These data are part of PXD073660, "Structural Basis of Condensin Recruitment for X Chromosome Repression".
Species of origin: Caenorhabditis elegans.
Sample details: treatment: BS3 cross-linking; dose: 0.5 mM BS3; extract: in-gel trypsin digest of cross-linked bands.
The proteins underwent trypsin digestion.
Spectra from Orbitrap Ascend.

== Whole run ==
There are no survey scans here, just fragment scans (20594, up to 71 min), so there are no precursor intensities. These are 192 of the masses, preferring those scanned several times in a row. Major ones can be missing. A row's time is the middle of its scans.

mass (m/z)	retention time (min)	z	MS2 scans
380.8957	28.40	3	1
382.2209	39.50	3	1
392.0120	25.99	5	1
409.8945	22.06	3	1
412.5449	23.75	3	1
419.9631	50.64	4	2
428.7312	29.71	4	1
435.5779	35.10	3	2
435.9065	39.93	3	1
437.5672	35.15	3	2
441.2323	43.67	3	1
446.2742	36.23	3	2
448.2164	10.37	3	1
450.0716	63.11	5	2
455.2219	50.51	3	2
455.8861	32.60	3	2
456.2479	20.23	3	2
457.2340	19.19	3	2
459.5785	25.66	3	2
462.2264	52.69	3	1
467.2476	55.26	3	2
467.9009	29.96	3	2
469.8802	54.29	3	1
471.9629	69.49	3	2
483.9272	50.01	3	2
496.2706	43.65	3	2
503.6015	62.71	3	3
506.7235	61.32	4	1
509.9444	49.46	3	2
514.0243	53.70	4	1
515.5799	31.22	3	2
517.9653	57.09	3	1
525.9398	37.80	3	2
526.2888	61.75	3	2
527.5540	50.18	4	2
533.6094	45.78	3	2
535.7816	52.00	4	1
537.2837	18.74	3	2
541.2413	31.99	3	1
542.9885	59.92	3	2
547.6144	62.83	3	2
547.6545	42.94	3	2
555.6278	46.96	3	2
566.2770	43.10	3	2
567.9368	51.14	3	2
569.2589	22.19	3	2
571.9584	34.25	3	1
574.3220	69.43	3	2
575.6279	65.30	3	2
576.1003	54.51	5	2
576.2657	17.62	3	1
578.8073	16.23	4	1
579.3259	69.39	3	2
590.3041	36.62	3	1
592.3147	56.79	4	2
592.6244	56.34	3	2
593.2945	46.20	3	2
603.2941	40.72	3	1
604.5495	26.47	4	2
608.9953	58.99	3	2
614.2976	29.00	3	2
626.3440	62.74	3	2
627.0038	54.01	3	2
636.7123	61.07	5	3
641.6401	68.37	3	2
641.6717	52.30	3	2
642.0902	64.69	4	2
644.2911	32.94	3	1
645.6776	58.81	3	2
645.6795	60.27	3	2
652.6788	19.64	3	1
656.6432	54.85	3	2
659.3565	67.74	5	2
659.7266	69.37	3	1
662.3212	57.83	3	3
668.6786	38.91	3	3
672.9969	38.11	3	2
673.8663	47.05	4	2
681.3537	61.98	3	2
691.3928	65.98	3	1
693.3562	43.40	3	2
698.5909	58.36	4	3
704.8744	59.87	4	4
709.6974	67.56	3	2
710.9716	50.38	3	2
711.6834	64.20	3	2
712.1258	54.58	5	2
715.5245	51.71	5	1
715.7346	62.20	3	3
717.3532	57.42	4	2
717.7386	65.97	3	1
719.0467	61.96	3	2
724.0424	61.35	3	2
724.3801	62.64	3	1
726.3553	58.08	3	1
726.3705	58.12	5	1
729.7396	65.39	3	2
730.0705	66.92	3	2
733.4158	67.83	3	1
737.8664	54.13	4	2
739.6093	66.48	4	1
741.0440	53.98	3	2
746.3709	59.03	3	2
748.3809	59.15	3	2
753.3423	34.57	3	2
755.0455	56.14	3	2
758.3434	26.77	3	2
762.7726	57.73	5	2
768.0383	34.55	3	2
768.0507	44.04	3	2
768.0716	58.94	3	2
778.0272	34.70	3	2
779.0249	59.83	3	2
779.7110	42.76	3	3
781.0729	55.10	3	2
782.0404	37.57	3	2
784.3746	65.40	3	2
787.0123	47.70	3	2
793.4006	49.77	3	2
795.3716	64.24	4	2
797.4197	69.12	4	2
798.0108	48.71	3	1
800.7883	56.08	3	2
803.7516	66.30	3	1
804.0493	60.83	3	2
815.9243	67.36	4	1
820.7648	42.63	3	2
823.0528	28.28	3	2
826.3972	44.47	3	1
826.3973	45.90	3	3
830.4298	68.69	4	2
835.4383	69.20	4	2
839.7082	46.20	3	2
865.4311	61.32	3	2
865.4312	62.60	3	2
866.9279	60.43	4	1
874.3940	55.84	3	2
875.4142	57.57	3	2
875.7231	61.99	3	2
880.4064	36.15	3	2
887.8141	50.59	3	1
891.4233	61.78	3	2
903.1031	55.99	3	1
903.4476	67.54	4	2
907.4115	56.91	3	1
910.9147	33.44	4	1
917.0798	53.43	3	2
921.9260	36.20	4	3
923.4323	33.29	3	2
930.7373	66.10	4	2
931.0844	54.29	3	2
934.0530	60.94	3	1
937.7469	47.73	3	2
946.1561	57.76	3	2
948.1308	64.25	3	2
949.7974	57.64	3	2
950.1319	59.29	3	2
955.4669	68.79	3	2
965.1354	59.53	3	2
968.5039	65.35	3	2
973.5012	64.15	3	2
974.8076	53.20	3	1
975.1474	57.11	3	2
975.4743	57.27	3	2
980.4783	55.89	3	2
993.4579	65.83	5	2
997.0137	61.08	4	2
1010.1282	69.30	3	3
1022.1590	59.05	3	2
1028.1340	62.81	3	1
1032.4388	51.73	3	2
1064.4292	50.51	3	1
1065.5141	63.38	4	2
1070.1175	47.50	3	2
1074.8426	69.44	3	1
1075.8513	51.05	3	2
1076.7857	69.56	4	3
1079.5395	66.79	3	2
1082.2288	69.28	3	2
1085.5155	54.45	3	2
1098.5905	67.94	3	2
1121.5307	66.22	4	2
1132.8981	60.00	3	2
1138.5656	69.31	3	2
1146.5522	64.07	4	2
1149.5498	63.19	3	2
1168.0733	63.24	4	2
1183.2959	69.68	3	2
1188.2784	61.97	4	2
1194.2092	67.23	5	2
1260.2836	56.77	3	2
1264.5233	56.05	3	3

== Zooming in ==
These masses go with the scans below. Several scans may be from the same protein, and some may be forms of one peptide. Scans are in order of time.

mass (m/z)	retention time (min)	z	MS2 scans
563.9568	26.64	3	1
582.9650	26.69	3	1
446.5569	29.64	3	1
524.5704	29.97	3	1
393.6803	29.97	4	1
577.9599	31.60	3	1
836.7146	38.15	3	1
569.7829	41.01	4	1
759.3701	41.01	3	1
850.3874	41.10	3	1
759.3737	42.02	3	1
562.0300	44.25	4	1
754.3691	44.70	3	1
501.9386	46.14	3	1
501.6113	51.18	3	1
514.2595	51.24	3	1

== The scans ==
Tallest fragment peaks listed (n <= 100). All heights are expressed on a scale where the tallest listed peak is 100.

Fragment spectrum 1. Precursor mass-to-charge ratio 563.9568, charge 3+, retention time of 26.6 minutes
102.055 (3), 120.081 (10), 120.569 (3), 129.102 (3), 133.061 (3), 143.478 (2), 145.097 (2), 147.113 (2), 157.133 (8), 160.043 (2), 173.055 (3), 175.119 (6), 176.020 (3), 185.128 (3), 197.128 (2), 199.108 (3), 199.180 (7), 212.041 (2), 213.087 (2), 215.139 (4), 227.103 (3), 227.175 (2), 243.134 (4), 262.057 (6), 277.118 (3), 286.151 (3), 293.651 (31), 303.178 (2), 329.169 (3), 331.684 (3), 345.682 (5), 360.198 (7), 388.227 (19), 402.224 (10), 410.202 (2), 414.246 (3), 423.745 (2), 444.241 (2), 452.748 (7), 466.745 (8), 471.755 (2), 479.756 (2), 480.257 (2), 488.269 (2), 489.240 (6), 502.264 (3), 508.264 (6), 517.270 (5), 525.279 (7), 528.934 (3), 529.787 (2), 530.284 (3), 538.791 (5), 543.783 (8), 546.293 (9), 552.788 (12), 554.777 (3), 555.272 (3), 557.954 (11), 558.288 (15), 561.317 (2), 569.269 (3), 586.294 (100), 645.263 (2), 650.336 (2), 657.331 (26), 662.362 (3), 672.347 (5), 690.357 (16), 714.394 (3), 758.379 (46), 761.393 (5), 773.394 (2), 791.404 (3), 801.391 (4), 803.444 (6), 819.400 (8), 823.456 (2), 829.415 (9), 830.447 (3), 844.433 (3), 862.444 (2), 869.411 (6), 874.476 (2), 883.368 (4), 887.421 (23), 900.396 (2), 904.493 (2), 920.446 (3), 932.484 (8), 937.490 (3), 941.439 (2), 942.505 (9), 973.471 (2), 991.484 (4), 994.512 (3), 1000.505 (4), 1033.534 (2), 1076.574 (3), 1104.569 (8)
Proposed sequence: REKFEIETAPENAR
ID confidence: 99%
Other possibilities: -
Source protein: Chromosome condensation protein dpy-27 (dpy-27, P48996)
Ion assignments: 102.06: imm E, 120.08: imm F, 175.12: y1, 199.11: int PE-CO, 215.14: int EI-CO, 227.10: int PE, 243.13: int EI, 277.12: int FE, 286.15: b2, 293.65: y5++, 329.17: y6++, 345.68: b5++, 360.20: y3, 402.22: b6++, 414.25: b3, 466.75: b7++, 489.24: y4, 508.26: b8-H2O++, 517.27: b8++, 543.78: b9-H2O++, 552.79: b9++, 557.95: precursor-H2O+++, 558.29: precursor-H2O+++ iso1, 561.32: b4, 569.27: y5-NH3, 586.29: y5, 657.33: y6, 662.36: a5, 672.35: b5-H2O, 690.36: b5, 758.38: y7, 803.44: b6, 869.41: y8-H2O, 887.42: y8, 904.49: a7, 932.48: b7, 1000.51: y9, 1033.53: b8, 1076.57: a9, 1104.57: b9

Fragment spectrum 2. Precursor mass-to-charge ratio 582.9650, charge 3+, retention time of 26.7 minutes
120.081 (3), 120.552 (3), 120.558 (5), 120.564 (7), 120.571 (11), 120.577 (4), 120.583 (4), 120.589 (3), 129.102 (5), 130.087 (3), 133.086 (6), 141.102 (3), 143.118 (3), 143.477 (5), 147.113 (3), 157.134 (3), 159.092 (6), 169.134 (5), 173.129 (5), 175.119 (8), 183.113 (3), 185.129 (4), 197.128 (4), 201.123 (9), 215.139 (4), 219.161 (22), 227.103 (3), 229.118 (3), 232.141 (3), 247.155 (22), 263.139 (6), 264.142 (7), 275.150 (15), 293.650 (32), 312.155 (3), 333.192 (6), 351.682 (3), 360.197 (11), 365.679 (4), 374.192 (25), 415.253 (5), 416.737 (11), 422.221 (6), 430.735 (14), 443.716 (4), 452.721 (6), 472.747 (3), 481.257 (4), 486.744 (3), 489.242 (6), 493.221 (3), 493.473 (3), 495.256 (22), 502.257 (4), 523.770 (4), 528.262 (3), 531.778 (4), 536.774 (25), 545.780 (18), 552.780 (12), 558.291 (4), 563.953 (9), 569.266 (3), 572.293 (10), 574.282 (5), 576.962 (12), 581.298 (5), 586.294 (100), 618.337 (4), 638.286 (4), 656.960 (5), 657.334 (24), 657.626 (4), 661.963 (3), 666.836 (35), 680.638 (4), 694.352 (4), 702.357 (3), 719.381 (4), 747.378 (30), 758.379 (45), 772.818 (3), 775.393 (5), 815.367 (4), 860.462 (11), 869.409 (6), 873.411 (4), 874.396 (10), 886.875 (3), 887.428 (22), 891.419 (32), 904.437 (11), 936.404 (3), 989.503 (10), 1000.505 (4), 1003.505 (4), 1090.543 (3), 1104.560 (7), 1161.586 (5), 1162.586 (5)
Proposed sequence: REK(cam)FEIETAPENAR
ID confidence: 40%
Other possibilities: RE(cam)KFEIETAPENAR 15%; (cam)-REKFEIETAPENAR 15%
These differ only in where the modification sits.
Source protein: Chromosome condensation protein dpy-27 (dpy-27, P48996), if the peptide is right
Ion assignments, taking the likeliest candidate: 120.08: imm F, 175.12: y1, 227.10: int PE, 293.65: y5++, 333.19: int K(cam)F, 360.20: y3, 365.68: b5-NH3++, 374.19: b5++, 422.22: b6-NH3++, 430.74: b6++, 486.74: b7-NH3++, 489.24: y4, 495.26: b7++, 536.77: b8-H2O++, 545.78: b8++, 569.27: y5-NH3, 572.29: b9-H2O++, 576.96: precursor-H2O+++, 581.30: b9++, 586.29: y5, 618.34: b4, 657.33: y6, 694.35: b11++, 719.38: a5, 747.38: b5, 758.38: y7, 860.46: b6, 869.41: y8-H2O, 887.43: y8, 989.50: b7, 1000.51: y9, 1090.54: b8, 1161.59: b9, 1162.59: b9 iso1

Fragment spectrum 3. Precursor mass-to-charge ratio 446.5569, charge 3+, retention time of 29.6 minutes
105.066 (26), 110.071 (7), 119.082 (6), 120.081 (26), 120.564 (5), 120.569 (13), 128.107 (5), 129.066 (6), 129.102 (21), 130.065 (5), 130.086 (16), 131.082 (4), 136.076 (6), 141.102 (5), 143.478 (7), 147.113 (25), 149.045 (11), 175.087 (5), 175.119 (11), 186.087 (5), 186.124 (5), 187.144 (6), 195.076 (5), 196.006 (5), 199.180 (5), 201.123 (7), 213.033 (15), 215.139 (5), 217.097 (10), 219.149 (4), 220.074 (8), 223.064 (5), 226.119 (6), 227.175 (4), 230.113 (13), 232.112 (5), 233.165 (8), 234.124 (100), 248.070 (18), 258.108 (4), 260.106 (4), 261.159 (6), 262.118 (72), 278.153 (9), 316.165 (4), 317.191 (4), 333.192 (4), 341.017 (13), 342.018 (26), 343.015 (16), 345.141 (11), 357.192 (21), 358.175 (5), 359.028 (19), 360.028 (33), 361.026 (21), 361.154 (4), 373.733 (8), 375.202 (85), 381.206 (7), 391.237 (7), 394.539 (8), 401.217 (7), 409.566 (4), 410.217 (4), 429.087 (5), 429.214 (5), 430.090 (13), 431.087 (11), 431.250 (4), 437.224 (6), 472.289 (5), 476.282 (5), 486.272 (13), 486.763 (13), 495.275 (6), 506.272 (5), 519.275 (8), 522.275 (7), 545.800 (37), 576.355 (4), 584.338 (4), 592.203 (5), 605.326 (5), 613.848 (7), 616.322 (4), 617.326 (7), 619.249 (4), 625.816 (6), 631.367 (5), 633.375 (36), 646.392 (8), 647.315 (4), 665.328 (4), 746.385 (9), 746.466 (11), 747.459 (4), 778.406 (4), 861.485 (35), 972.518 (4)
Proposed sequence: SC(cam)TQDLGK(cam)LMK
ID confidence: 90%
Other possibilities: -
Source protein: Chromosome condensation protein dpy-27 (dpy-27, P48996)
Ion assignments: 129.10: y1-H2O, 130.09: y1-NH3, 147.11: y1, 220.07: a2, 248.07: b2, 278.15: y2, 317.19: y5++, 345.14: int TQD, 373.73: y6++, 391.24: y3, 431.25: y7++, 486.27: y8-H2O++, 486.76: y8-NH3++, 495.28: y8++, 545.80: y9++, 576.36: y4, 592.20: b5, 625.82: y10++, 633.38: y5, 746.47: y6, 861.49: y7, 972.52: y8-NH3

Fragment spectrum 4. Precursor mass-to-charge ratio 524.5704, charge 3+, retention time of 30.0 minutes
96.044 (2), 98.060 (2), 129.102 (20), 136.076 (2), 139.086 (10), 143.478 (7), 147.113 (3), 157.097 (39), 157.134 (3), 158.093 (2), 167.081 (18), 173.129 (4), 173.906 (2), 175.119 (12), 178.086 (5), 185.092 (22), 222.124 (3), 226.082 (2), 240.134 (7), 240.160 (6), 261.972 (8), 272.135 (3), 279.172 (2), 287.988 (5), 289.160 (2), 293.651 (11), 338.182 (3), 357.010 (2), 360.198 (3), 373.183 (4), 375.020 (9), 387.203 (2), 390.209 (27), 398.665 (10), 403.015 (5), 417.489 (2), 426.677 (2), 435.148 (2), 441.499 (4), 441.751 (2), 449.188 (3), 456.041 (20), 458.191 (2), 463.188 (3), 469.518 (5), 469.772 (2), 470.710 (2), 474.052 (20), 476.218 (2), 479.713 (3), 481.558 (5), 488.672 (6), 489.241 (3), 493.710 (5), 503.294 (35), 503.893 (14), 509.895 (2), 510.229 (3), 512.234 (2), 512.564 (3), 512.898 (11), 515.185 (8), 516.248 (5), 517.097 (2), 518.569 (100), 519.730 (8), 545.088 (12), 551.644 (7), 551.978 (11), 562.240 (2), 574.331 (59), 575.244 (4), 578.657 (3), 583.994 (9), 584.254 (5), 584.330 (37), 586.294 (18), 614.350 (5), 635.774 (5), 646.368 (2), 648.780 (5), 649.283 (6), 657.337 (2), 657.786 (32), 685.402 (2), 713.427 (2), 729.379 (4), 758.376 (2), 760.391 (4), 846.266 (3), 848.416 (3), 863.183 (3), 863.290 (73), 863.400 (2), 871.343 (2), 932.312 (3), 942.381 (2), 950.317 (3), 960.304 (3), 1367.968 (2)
Relative to scan 1, the neutral mass is about 118.16 Da lighter. Shared peaks include that scan's y1, y3, y4, y5, y5++, y6 and y7. Shifted by that mass, divided by the ion's charge: scan 1's b8++ to 458.19 (b7++ here), b9++ to 493.71 (b8++ here).
Proposed sequence: EKFEIETAPENAR, carrying a calcium ion in place of two protons (+37.947 Da) at an undetermined site
ID confidence: 90%
Other possibilities: -
Source protein: Chromosome condensation protein dpy-27 (dpy-27, P48996)
Ion assignments: 158.09: y1-NH3, 175.12: y1, 240.13: b2-H2O, 293.65: y5++, 360.20: y3, 387.20: b3-H2O, 398.67: b6-H2O++, 449.19: b7-H2O++, 458.19: b7++, 463.19: y8++, 481.56: y12+++, 489.24: y4, 493.71: b8++, 516.25: b4-H2O, 518.57: precursor-H2O+++, 519.73: y9++, 575.24: y10-H2O++, 584.25: y10++, 586.29: y5, 648.78: y11-H2O++, 649.28: y11-H2O++ iso1, 657.34: y6, 657.79: y11++, 758.38: y7

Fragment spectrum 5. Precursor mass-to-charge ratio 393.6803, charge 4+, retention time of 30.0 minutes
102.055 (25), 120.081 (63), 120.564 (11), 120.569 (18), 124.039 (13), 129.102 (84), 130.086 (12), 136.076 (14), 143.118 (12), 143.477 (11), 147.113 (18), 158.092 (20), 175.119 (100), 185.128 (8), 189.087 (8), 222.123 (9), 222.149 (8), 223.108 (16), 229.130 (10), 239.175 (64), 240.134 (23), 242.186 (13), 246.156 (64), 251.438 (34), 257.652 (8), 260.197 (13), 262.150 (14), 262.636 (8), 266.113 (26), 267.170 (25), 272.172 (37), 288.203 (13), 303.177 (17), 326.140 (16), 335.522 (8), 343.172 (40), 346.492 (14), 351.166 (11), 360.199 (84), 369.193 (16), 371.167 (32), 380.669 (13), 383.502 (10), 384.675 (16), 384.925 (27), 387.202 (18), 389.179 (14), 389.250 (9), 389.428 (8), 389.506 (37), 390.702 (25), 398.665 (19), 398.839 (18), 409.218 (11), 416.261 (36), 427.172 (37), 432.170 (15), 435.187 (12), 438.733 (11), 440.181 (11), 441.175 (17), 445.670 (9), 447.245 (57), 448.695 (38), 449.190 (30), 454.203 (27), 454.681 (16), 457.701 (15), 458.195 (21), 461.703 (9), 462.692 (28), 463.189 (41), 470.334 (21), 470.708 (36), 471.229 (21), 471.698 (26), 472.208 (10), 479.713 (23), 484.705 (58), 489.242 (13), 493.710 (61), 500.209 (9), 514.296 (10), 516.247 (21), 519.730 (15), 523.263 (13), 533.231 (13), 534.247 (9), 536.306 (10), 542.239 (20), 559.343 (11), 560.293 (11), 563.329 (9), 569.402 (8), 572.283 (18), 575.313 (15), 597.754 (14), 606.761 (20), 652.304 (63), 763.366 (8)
The same neutral mass as scan 4, in a different charge state and at about the same time. The peaks in common include that scan's b7++, b8++, y1, y3, y4, y8++ and y9++.
Proposed sequence: EKFEIETAPENAR and a calcium ion in place of two protons (+37.947 Da), position not fixed by the fragments
ID confidence: 90%
Other possibilities: -
Source protein: Chromosome condensation protein dpy-27 (dpy-27, P48996)
Ion assignments: 102.06: a1, 120.08: imm F, 120.57: b2-H2O++, 158.09: y1-NH3, 175.12: y1, 229.13: y2-NH3, 240.13: b2-H2O, 246.16: y2, 343.17: y3-NH3, 360.20: y3, 387.20: b3-H2O, 389.18: precursor-H2O++++, 389.43: precursor-NH3++++, 398.67: b6-H2O++, 449.19: b7-H2O++, 454.68: y8-NH3++, 458.20: b7++, 463.19: y8++, 471.23: y4-H2O, 472.21: y4-NH3, 484.71: b8-H2O++, 489.24: y4, 493.71: b8++, 516.25: b4-H2O, 519.73: y9++, 533.23: b9-H2O++, 542.24: b9++, 597.75: b10-H2O++, 606.76: b10++

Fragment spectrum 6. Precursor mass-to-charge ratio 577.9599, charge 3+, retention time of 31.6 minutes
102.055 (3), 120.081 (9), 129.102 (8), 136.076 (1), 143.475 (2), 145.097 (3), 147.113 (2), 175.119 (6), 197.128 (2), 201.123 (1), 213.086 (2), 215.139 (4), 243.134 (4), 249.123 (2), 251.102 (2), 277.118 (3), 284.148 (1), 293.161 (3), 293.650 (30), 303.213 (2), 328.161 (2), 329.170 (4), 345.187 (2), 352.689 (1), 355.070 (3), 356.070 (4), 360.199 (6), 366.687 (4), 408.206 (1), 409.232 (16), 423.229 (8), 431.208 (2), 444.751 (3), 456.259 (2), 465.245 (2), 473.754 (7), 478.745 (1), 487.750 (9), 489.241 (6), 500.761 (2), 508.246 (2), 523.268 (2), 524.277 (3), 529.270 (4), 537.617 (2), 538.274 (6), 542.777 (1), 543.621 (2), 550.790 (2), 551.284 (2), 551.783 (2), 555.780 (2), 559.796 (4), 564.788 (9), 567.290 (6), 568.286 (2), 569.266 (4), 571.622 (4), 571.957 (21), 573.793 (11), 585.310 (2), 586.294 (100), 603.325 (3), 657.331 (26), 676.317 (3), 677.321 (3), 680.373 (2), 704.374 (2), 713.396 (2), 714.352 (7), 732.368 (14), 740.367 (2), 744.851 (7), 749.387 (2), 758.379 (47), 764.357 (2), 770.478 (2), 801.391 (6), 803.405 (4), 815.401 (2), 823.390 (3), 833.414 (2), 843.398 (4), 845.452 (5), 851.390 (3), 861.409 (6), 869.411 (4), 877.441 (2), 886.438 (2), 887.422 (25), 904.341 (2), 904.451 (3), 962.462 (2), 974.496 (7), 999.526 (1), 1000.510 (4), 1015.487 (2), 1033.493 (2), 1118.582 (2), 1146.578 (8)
Against scan 1, this peptide measures about 42.01 Da heavier. Shared peaks include that scan's y4, y5, y5++, y6, y6++, y7, y8 and y9. Moved by the same mass, divided by the ion's charge: scan 1's b2 to 328.16, b3 to 456.26, b4 to 603.33, b5 to 732.37, b5++ to 366.69.
Proposed sequence: (ac)-REKFEIETAPENAR
ID confidence: 85%
Other possibilities: -
Source protein: Chromosome condensation protein dpy-27 (dpy-27, P48996)
Ion assignments: 102.06: imm E, 120.08: imm F, 175.12: y1, 215.14: int EI-CO, 243.13: int EI, 249.12: int FE-CO, 277.12: int FE, 293.16: b4-H2O++, 293.65: y5++, 328.16: b2, 329.17: y6++, 360.20: y3, 366.69: b5++, 423.23: b6++, 456.26: b3, 478.75: b7-H2O++, 487.75: b7++, 489.24: y4, 500.76: y9++, 529.27: b8-H2O++, 538.27: b8++, 564.79: b9-H2O++, 568.29: y5-H2O, 569.27: y5-NH3, 571.96: precursor-H2O+++, 573.79: b9++, 585.31: b4-H2O, 586.29: y5, 603.33: b4, 657.33: y6, 704.37: a5, 714.35: b5-H2O, 732.37: b5, 740.37: y7-H2O, 758.38: y7, 845.45: b6, 869.41: y8-H2O, 887.42: y8, 974.50: b7, 1000.51: y9, 1118.58: a9, 1146.58: b9

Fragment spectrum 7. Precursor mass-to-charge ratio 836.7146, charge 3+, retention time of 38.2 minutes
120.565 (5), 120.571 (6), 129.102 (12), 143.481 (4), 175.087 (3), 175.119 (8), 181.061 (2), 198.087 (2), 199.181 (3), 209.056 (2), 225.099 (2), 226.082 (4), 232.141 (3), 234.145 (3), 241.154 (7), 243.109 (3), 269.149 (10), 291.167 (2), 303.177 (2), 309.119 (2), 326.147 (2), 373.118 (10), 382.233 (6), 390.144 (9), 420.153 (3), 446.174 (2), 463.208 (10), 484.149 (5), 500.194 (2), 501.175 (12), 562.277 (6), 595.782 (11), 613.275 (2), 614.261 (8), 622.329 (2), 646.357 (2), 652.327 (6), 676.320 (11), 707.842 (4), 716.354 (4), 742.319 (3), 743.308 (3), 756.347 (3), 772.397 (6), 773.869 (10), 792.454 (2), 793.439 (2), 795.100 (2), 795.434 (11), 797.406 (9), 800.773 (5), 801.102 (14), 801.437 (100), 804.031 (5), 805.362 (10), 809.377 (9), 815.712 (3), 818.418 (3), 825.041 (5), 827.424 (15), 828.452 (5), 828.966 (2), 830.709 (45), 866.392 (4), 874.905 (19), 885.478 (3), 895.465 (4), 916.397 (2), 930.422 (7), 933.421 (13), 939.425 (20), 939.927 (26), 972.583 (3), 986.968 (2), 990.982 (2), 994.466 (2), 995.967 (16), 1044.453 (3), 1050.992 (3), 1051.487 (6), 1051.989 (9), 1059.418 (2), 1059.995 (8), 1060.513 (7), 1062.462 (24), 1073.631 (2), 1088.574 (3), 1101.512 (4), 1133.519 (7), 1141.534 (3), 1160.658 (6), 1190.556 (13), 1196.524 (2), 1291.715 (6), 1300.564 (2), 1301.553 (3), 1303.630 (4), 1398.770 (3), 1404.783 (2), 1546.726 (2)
Proposed sequence: QNM(ox)QLEW(ox)DQLKEQENVC(cam)QR
ID confidence: 90%
Other possibilities: -
Source protein: Chromosome condensation protein dpy-27 (dpy-27, P48996)
Ion assignments: 175.12: y1, 225.10: b2-H2O, 226.08: b2-NH3, 243.11: b2, 303.18: y2, 326.15: b3-CH4SO, 373.12: b3-NH3, 390.14: b3, 463.21: y3, 500.19: b4-H2O, 501.18: b4-NH3, 562.28: y4, 595.78: y9++, 613.28: b5-H2O, 614.26: b5-NH3, 652.33: y10++, 676.32: y5, 707.84: y11-NH3++, 716.35: y11++, 742.32: b6-H2O, 743.31: b6-NH3, 773.87: y12++, 805.36: y6, 830.71: precursor-H2O+++, 866.39: y13-NH3++, 874.91: y13++, 916.40: y7-NH3, 930.42: y14-H2O++, 933.42: y7, 939.43: y14++, 939.93: y14++ iso1, 986.97: y15-H2O++, 995.97: y15++, 1044.45: y8-H2O, 1050.99: y16-H2O++, 1051.49: y16-NH3++, 1051.99: y16-NH3++ iso1, 1059.42: b8-H2O, 1060.00: y16++, 1062.46: y8, 1101.51: y17-CH4SO++, 1133.52: y17++, 1190.56: y9, 1300.56: b10-H2O, 1301.55: b10-NH3, 1303.63: y10, 1546.73: y12

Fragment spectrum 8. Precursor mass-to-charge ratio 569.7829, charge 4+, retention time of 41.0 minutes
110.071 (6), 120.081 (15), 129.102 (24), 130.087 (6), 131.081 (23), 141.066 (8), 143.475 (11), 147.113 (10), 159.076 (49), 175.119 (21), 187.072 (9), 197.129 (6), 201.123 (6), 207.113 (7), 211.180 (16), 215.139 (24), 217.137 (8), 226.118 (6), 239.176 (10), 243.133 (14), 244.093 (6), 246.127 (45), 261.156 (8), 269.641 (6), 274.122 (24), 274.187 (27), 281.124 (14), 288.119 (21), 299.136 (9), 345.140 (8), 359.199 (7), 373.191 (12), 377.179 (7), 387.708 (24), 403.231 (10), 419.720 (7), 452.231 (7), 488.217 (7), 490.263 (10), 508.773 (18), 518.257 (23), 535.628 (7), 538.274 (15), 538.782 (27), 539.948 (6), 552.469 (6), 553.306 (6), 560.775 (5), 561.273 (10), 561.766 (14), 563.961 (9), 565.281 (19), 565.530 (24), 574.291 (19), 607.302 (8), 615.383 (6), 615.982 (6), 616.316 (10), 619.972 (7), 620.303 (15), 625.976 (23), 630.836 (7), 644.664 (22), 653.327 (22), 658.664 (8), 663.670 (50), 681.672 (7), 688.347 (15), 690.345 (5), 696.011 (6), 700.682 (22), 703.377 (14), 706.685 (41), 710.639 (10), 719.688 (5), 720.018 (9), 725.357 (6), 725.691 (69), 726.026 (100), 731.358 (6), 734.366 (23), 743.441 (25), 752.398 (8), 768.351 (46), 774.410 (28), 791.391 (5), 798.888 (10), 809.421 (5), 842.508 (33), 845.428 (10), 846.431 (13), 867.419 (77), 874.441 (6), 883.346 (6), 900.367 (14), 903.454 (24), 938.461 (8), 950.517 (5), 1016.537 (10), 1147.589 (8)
Proposed sequence: TGELEENKDIMLEAK(cam)DEVR
ID confidence: 90%
Other possibilities: -
Source protein: Chromosome condensation protein dpy-27 (dpy-27, P48996)
Ion assignments: 131.08: a2, 141.07: b2-H2O, 159.08: b2, 175.12: y1, 274.19: y2, 288.12: b3, 387.71: y6++, 403.23: y3, 452.23: y7++, 508.77: y8++, 518.26: y4, 539.95: y13+++, 565.53: precursor-NH3++++, 574.29: y9++, 625.98: y15+++, 630.84: y10++, 663.67: y16+++, 688.35: y11++, 703.38: y5, 706.69: y17+++, 725.69: y18+++, 726.03: y18+++ iso1, 752.40: y12++, 774.41: y6, 809.42: y13++, 903.45: y7, 938.46: y15++, 1016.54: y8

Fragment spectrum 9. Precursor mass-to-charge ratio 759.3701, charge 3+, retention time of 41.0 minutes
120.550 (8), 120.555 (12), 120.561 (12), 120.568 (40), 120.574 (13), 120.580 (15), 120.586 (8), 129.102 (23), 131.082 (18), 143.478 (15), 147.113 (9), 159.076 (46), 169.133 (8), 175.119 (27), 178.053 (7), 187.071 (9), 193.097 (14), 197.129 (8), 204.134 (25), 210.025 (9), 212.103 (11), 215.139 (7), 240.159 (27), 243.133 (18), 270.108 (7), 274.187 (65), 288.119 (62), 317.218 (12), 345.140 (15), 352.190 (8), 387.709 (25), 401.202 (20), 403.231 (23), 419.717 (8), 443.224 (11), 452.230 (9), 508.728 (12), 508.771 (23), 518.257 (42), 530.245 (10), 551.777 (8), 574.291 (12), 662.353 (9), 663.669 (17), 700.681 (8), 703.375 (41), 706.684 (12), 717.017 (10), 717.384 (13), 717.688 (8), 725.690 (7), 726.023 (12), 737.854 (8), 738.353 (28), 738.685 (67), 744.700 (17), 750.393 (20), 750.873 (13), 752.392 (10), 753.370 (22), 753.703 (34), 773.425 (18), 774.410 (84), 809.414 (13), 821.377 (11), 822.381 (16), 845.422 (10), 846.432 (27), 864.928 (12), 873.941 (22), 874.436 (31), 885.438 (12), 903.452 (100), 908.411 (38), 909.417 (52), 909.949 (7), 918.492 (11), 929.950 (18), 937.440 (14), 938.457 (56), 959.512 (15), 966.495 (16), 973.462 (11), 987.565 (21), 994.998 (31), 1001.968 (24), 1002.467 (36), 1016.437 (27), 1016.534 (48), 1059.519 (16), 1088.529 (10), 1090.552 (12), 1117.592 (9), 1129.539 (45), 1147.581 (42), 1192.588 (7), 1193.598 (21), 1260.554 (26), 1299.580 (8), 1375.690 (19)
The same neutral mass as scan 8, at another charge and at about the same time. The peaks in common include that scan's y8++, y9++, y12++, y13++, y15++, y16+++, y17+++ and y18+++.
Proposed sequence: TGELEENKDIMLEAK(cam)DEVR
ID confidence: 90%
Other possibilities: -
Source protein: Chromosome condensation protein dpy-27 (dpy-27, P48996)
Ion assignments: 131.08: a2, 159.08: b2, 175.12: y1, 187.07: int GE, 215.14: int EL-CO, 243.13: int EL, 270.11: b3-H2O, 274.19: y2, 288.12: b3, 352.19: y5++, 387.71: y6++, 401.20: b4, 403.23: y3, 443.22: y7-H2O++, 452.23: y7++, 508.73: b9++, 508.77: y8++, 518.26: y4, 530.25: b5, 574.29: y9++, 663.67: y16+++, 703.38: y5, 706.68: y17+++, 725.69: y18+++, 726.02: y18+++ iso1, 752.39: y12++, 753.37: precursor-H2O+++, 753.70: precursor-NH3+++, 774.41: y6, 809.41: y13++, 864.93: y14-H2O++, 873.94: y14++, 874.44: y14++ iso1, 885.44: y7-H2O, 903.45: y7, 929.95: y15-NH3++, 937.44: b16++, 938.46: y15++, 995.00: y16++, 1001.97: b17++, 1002.47: b17++ iso1, 1016.53: y8, 1059.52: y17++, 1129.54: b10, 1147.58: y9, 1375.69: y11

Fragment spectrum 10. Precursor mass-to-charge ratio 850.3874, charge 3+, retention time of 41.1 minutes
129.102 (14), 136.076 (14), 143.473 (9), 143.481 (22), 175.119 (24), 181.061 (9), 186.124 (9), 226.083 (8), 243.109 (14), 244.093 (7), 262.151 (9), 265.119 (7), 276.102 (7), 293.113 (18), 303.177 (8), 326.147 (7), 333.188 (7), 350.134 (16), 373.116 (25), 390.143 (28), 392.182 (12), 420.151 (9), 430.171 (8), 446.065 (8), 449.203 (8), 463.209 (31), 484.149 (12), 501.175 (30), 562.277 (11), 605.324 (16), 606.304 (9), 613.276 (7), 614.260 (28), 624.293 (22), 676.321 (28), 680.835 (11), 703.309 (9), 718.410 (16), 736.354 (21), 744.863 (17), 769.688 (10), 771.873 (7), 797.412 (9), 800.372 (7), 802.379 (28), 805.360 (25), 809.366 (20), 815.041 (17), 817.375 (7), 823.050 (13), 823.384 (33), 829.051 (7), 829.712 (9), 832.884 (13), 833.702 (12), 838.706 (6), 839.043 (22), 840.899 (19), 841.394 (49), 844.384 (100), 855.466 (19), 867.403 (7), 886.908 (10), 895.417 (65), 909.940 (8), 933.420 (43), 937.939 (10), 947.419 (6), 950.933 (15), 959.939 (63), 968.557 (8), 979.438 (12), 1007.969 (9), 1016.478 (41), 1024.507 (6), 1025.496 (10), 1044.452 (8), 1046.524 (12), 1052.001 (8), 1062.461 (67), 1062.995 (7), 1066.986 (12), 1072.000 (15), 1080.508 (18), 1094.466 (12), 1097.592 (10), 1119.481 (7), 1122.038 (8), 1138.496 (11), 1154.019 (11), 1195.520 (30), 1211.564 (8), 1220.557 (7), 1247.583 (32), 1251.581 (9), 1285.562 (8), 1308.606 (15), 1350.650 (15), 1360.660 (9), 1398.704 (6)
Relative to scan 7, the neutral mass is about 41.02 Da heavier. Recurring here: scan 7's y1, y2, y3, y4, y5, y6, y7 and y8. Shifted by that mass, divided by the ion's charge: that scan's y13++ to 895.42, y14++ to 959.94, y15++ to 1016.48, y16++ to 1080.51, y17++ to 1154.02.
Proposed sequence: QNM(ox)QLEWDQLK(cam)EQENVC(cam)QR
ID confidence: 75%
Other possibilities: -
Source protein: Chromosome condensation protein dpy-27 (dpy-27, P48996), if the peptide is right
Ion assignments: 175.12: y1, 226.08: b2-NH3, 243.11: b2, 244.09: int DQ, 276.10: int M(ox)Q, 303.18: y2, 326.15: b3-CH4SO, 373.12: b3-NH3, 390.14: b3, 430.17: int WDQ, 463.21: y3, 501.18: b4-NH3, 562.28: y4, 613.28: b5-H2O, 614.26: b5-NH3, 624.29: y9++, 676.32: y5, 680.84: y10++, 736.35: y11-NH3++, 744.86: y11++, 769.69: y17+++, 802.38: y12++, 805.36: y6, 829.05: precursor-CH4SO+++, 844.38: precursor-H2O+++, 886.91: y13-NH3++, 895.42: y13++, 933.42: y7, 950.93: y14-H2O++, 959.94: y14++, 1007.97: y15-NH3++, 1016.48: y15++, 1044.45: y8-H2O, 1062.46: y8, 1072.00: y16-NH3++, 1080.51: y16++, 1154.02: y17++, 1247.58: y9, 1285.56: b10-NH3, 1360.66: y10

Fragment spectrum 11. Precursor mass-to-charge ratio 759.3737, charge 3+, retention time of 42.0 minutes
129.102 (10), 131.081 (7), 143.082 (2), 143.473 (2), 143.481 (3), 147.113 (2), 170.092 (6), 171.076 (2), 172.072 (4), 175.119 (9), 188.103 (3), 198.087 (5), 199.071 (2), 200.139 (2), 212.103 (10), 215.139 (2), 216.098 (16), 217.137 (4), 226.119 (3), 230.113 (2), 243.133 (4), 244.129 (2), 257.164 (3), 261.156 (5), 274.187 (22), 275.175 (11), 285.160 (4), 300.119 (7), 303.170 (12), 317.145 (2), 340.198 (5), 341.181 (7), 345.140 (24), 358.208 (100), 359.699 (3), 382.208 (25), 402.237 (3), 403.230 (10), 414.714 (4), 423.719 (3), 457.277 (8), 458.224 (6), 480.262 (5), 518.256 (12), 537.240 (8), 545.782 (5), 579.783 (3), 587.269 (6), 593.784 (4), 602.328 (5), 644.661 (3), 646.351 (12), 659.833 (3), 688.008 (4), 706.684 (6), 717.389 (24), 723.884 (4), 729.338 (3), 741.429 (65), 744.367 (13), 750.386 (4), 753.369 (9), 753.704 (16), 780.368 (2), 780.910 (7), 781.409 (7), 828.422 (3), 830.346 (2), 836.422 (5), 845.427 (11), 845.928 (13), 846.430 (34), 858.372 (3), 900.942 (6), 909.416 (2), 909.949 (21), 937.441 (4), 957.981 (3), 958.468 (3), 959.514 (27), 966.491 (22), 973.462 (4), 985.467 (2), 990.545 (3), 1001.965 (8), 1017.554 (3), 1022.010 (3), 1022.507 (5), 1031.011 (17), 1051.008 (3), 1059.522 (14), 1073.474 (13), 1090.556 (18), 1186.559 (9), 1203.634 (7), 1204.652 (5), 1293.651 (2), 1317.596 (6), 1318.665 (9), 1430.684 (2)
The same neutral mass as scan 8, in a different charge state. A modification may sit on another residue here, which would move the fragments between the two sites. The peaks in common include that scan's y1, y2, y3 and y4.
Proposed sequence: (cam)-TGELEENKDIMLEAKDEVR
ID confidence: 85%
Other possibilities: -
Source protein: Chromosome condensation protein dpy-27 (dpy-27, P48996)
Ion assignments: 131.08: a1, 175.12: y1, 188.10: a2, 198.09: b2-H2O, 200.14: int AK, 215.14: int EL-CO, 216.10: b2, 243.13: int EL, 244.13: int KD, 274.19: y2, 317.15: a3, 345.14: b3, 403.23: y3, 414.71: y7-H2O++, 423.72: y7++, 458.22: b4, 480.26: y8++, 518.26: y4, 537.24: b9++, 545.78: y9++, 587.27: b5, 593.78: b10++, 602.33: y10++, 644.66: y16+++, 646.35: y5, 659.83: y11++, 706.68: y18+++, 717.39: y6, 723.88: y12++, 753.37: precursor-H2O+++, 753.70: precursor-NH3+++, 780.37: b13++, 780.91: y13++, 781.41: y13++ iso1, 828.42: y7-H2O, 830.35: b7, 836.42: y14-H2O++, 845.43: y14++, 845.93: y14++ iso1, 846.43: y7, 900.94: y15-H2O++, 909.95: y15++, 937.44: b16++, 957.98: y16-NH3++, 959.51: y8, 966.49: y16++, 1001.97: b17++, 1022.01: y17-H2O++, 1022.51: y17-NH3++, 1031.01: y17++, 1051.01: y18-NH3++, 1059.52: y18++, 1073.47: b9, 1090.56: y9, 1186.56: b10, 1203.63: y10, 1317.60: b11, 1318.67: y11, 1430.68: b12

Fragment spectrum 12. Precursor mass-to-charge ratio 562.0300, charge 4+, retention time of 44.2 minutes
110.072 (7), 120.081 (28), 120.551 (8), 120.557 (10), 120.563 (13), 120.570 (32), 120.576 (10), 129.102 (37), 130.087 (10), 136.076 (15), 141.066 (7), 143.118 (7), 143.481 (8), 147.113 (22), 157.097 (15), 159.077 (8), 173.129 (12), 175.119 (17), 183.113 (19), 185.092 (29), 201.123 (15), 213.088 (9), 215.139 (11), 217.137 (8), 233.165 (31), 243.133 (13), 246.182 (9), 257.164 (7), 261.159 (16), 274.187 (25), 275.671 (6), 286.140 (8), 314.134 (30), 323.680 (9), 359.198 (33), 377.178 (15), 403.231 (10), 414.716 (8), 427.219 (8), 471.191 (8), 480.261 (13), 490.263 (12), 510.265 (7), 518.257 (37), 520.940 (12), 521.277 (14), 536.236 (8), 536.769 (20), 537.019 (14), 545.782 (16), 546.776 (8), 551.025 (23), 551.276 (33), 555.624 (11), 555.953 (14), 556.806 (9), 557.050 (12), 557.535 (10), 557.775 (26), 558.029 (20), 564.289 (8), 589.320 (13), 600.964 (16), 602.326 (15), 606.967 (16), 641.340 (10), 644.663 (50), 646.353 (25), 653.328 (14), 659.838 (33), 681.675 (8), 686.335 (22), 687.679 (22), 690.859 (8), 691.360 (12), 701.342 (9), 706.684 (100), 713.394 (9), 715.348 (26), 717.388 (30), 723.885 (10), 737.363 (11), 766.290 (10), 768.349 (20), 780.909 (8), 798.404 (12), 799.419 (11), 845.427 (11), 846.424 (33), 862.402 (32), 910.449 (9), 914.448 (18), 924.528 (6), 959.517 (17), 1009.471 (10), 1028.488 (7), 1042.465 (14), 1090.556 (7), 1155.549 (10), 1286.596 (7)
Compared with scan 9, this peptide measures about 31.00 Da lighter. Recurring here: scan 9's y1, y2, y3 and y4.
Proposed sequence: (+26)-TGELEENKDIMLEAKDEVR
ID confidence: 80%
Other possibilities: -
Source protein: Chromosome condensation protein dpy-27 (dpy-27, P48996), if the peptide is right
Ion assignments: 157.10: a2, 175.12: y1, 185.09: b2, 215.14: int EL-CO, 243.13: int EL, 274.19: y2, 286.14: a3, 314.13: b3, 323.68: y5++, 359.20: y6++, 403.23: y3, 414.72: y7-H2O++, 427.22: b4, 480.26: y8++, 518.26: y4, 520.94: y13+++, 521.28: y13+++ iso1, 545.78: y9++, 557.78: precursor-NH3++++, 558.03: precursor-NH3++++ iso1, 602.33: y10++, 606.97: y15+++, 644.66: y16+++, 646.35: y5, 659.84: y11++, 687.68: y17+++, 706.68: y18+++, 717.39: y6, 723.89: y12++, 780.91: y13++, 845.43: y14++, 846.42: y7, 959.52: y8, 1042.47: b9, 1090.56: y9, 1155.55: b10, 1286.60: b11

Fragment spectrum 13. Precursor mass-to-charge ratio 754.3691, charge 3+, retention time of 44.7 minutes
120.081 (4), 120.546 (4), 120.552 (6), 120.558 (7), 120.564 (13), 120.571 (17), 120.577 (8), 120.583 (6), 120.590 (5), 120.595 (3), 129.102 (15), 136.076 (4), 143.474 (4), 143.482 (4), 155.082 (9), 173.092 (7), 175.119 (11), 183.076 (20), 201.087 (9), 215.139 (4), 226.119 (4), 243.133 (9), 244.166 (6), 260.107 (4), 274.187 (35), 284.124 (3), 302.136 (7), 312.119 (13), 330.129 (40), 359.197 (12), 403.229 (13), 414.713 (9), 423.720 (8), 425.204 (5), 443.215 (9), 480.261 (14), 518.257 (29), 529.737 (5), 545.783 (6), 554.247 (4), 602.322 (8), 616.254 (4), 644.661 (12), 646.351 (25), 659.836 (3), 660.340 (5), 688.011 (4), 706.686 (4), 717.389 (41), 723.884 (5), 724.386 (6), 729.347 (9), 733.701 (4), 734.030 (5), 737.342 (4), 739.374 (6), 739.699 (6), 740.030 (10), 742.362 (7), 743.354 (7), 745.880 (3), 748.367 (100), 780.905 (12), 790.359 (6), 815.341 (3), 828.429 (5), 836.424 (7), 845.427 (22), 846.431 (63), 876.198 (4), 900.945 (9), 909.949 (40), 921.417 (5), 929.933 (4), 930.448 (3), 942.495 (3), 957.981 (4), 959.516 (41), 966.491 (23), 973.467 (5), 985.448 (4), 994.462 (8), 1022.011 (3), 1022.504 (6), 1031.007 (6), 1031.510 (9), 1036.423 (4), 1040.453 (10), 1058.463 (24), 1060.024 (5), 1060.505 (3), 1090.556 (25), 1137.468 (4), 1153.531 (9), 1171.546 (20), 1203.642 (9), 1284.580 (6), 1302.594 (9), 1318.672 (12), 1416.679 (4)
Against scan 9, the neutral mass is about 15.00 Da lighter. The peaks in common include that scan's y1, y2, y3 and y4. Moved by the same mass, divided by the ion's charge: scan 9's b16++ to 929.93, b17++ to 994.46.
Proposed sequence: (ac)-TGELEENKDIMLEAKDEVR
ID confidence: 75%
Other possibilities: -
Source protein: Chromosome condensation protein dpy-27 (dpy-27, P48996), if the peptide is right
Ion assignments: 173.09: a2, 175.12: y1, 183.08: b2-H2O, 201.09: b2, 215.14: int EL-CO, 243.13: int EL, 274.19: y2, 302.14: a3, 312.12: b3-H2O, 330.13: b3, 359.20: y6++, 403.23: y3, 414.71: y7-H2O++, 423.72: y7++, 425.20: b4-H2O, 443.22: b4, 480.26: y8++, 518.26: y4, 529.74: b9++, 545.78: y9++, 554.25: b5-H2O, 602.32: y10++, 644.66: y16+++, 646.35: y5, 659.84: y11++, 660.34: y11++ iso1, 706.69: y18+++, 717.39: y6, 723.88: y12++, 724.39: y12++ iso1, 748.37: precursor-H2O+++, 780.91: y13++, 815.34: b7, 828.43: y7-H2O, 836.42: y14-H2O++, 845.43: y14++, 846.43: y7, 900.95: y15-H2O++, 909.95: y15++, 929.93: b16++, 942.50: y8-NH3, 957.98: y16-NH3++, 959.52: y8, 966.49: y16++, 985.45: b17-H2O++, 994.46: b17++, 1022.01: y17-H2O++, 1022.50: y17-NH3++, 1031.01: y17++, 1031.51: y17++ iso1, 1040.45: b9-H2O, 1058.46: b9, 1090.56: y9, 1153.53: b10-H2O, 1171.55: b10, 1203.64: y10, 1284.58: b11-H2O, 1302.59: b11, 1318.67: y11

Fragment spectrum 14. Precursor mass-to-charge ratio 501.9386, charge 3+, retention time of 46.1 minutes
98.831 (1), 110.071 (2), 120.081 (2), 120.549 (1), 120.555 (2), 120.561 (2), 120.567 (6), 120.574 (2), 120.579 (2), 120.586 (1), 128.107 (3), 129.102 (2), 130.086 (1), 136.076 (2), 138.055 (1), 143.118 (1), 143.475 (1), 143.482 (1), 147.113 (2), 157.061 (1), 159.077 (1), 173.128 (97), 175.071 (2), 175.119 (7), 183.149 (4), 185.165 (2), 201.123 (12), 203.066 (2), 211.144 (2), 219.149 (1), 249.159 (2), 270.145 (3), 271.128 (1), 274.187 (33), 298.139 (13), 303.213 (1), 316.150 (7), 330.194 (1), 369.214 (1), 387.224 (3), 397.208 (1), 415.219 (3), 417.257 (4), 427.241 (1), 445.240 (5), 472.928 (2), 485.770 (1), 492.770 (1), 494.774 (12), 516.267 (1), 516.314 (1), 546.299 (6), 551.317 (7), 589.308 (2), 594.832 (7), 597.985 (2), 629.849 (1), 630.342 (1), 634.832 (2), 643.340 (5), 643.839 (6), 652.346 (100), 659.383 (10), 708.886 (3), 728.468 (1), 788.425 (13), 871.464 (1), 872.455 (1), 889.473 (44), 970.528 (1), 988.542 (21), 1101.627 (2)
Proposed sequence: SLN(deam)SIVTELENKR
ID confidence: 99%
Other possibilities: -
Source protein: Chromosome condensation protein dpy-27 (dpy-27, P48996)
Ion assignments: 173.13: a2, 175.07: int N(deam)S-CO, 175.12: y1, 201.12: b2, 203.07: int N(deam)S, 298.14: b3-H2O, 303.21: y2, 316.15: b3, 330.19: y5++, 415.22: int N(deam)SIV, 417.26: y3, 445.24: y7++, 472.93: y12+++, 485.77: y8-H2O++, 494.77: y8++, 516.27: b5, 546.30: y4, 551.32: y9++, 594.83: y10++, 643.34: y11-H2O++, 643.84: y11-NH3++, 652.35: y11++, 659.38: y5, 708.89: y12++, 788.43: y6, 871.46: y7-H2O, 872.46: y7-NH3, 889.47: y7, 970.53: y8-H2O, 988.54: y8, 1101.63: y9

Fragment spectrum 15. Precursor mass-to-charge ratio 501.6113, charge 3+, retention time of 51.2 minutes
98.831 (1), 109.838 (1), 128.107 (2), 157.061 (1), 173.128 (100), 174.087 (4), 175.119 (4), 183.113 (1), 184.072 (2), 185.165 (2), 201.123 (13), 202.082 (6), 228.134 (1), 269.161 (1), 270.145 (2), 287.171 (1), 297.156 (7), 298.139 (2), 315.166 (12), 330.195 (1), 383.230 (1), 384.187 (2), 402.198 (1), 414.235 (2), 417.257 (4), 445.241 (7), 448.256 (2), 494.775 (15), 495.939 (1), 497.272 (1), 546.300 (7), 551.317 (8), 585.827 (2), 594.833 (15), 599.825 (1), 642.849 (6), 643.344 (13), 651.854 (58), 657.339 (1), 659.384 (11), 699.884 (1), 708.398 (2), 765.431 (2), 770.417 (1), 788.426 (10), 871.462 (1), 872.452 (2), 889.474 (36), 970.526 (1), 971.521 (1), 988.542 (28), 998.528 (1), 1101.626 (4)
Compared with scan 14, this peptide measures about 0.98 Da lighter. Recurring here: that scan's y6, y7, y7++, y8, y8++, y9, y9++ and y10++. Shifted by that mass, divided by the ion's charge: that scan's b3 to 315.17, y11++ to 651.85, y12++ to 708.40.
Proposed sequence: SLNSIVTELENKR
ID confidence: 99%
Other possibilities: -
Source protein: Chromosome condensation protein dpy-27 (dpy-27, P48996)
Ion assignments: 173.13: a2, 174.09: int NS-CO, 175.12: y1, 183.11: b2-H2O, 184.07: int NS-H2O, 201.12: b2, 202.08: int NS, 228.13: int LN, 287.17: a3, 297.16: b3-H2O, 298.14: b3-NH3, 315.17: b3, 330.20: y5++, 384.19: b4-H2O, 402.20: b4, 414.24: int NSIV, 417.26: y3, 445.24: y7++, 494.78: y8++, 495.94: precursor-NH3+++, 497.27: b5-H2O, 546.30: y4, 551.32: y9++, 585.83: y10-H2O++, 594.83: y10++, 642.85: y11-H2O++, 643.34: y11-NH3++, 651.85: y11++, 659.38: y5, 699.88: y12-NH3++, 708.40: y12++, 770.42: y6-H2O, 788.43: y6, 871.46: y7-H2O, 872.45: y7-NH3, 889.47: y7, 970.53: y8-H2O, 971.52: y8-NH3, 988.54: y8, 1101.63: y9

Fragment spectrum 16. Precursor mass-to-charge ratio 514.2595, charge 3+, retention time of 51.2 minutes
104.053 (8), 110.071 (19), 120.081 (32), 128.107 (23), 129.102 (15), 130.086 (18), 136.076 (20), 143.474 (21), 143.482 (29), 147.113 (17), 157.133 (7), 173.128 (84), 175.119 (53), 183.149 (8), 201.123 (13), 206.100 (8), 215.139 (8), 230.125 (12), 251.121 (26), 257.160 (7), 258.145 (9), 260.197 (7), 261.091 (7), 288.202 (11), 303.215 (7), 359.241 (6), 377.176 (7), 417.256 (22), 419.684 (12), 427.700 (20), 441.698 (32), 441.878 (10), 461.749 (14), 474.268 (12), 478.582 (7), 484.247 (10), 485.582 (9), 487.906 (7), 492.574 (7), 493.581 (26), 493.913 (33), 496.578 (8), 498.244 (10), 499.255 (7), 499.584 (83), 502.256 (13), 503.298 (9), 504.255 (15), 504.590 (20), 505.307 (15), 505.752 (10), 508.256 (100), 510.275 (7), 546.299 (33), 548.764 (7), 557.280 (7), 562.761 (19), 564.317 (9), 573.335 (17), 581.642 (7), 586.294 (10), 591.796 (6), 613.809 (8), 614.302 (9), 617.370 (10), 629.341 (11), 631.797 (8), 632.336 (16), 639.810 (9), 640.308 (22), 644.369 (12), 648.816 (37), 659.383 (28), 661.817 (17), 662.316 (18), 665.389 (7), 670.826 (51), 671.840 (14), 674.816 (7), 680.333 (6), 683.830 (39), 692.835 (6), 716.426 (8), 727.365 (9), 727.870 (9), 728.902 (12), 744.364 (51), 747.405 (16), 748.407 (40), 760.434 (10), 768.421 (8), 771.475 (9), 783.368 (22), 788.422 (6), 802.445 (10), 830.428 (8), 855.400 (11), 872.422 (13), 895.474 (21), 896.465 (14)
Against scan 15, this peptide measures about 37.94 Da heavier. Shared peaks include scan 15's b2, y1, y3, y4 and y5. Moved by the same mass, divided by the ion's charge: that scan's y10++ to 613.81, y11++ to 670.83, y12++ to 727.37.
Proposed sequence: SLNSIVTELENKR with a calcium ion in place of two protons (+37.947 Da) (unlocalised)
ID confidence: 90%
Other possibilities: -
Source protein: Chromosome condensation protein dpy-27 (dpy-27, P48996)
Ion assignments: 173.13: a2, 175.12: y1, 201.12: b2, 303.22: y2, 417.26: y3, 508.26: precursor-H2O+++, 546.30: y4, 613.81: y10++, 659.38: y5, 661.82: y11-H2O++, 662.32: y11-NH3++, 670.83: y11++, 683.83: b12++, 727.37: y12++, 727.87: y12++ iso1

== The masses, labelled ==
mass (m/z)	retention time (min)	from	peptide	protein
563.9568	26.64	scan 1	REKFEIETAPENAR	dpy-27
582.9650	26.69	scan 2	REK(cam)FEIETAPENAR (only a guess)	dpy-27, if the peptide is right
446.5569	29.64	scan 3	SC(cam)TQDLGK(cam)LMK	dpy-27
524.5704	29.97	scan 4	EKFEIETAPENAR with a calcium ion in place of two protons (+37.947 Da); the site is not settled	dpy-27
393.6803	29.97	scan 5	EKFEIETAPENAR with a calcium ion in place of two protons (+37.947 Da); the site is not settled	dpy-27
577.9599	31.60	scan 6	(ac)-REKFEIETAPENAR	dpy-27
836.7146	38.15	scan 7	QNM(ox)QLEW(ox)DQLKEQENVC(cam)QR	dpy-27
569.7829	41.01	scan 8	TGELEENKDIMLEAK(cam)DEVR	dpy-27
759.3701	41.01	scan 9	TGELEENKDIMLEAK(cam)DEVR	dpy-27
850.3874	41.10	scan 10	QNM(ox)QLEWDQLK(cam)EQENVC(cam)QR (uncertain)	dpy-27, if the peptide is right
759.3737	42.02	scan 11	(cam)-TGELEENKDIMLEAKDEVR	dpy-27
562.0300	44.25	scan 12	(+26)-TGELEENKDIMLEAKDEVR (uncertain)	dpy-27, if the peptide is right
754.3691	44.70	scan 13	(ac)-TGELEENKDIMLEAKDEVR (uncertain)	dpy-27, if the peptide is right
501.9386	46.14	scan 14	SLN(deam)SIVTELENKR	dpy-27
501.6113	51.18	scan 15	SLNSIVTELENKR	dpy-27
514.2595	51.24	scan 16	SLNSIVTELENKR with a calcium ion in place of two protons (+37.947 Da) (unlocalised)	dpy-27

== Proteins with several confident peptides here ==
- Scans 1, 3, 4, 5, 6, 7, 8, 9, 11, 14, 15 and 16: 6 peptides of Chromosome condensation protein dpy-27 (dpy-27, P48996). These scans cover residues 354-372, 380-392, 415-425, 432-445 and 449-467 of its 1469 residues. Scans 2, 10, 12 and 13 may belong here too.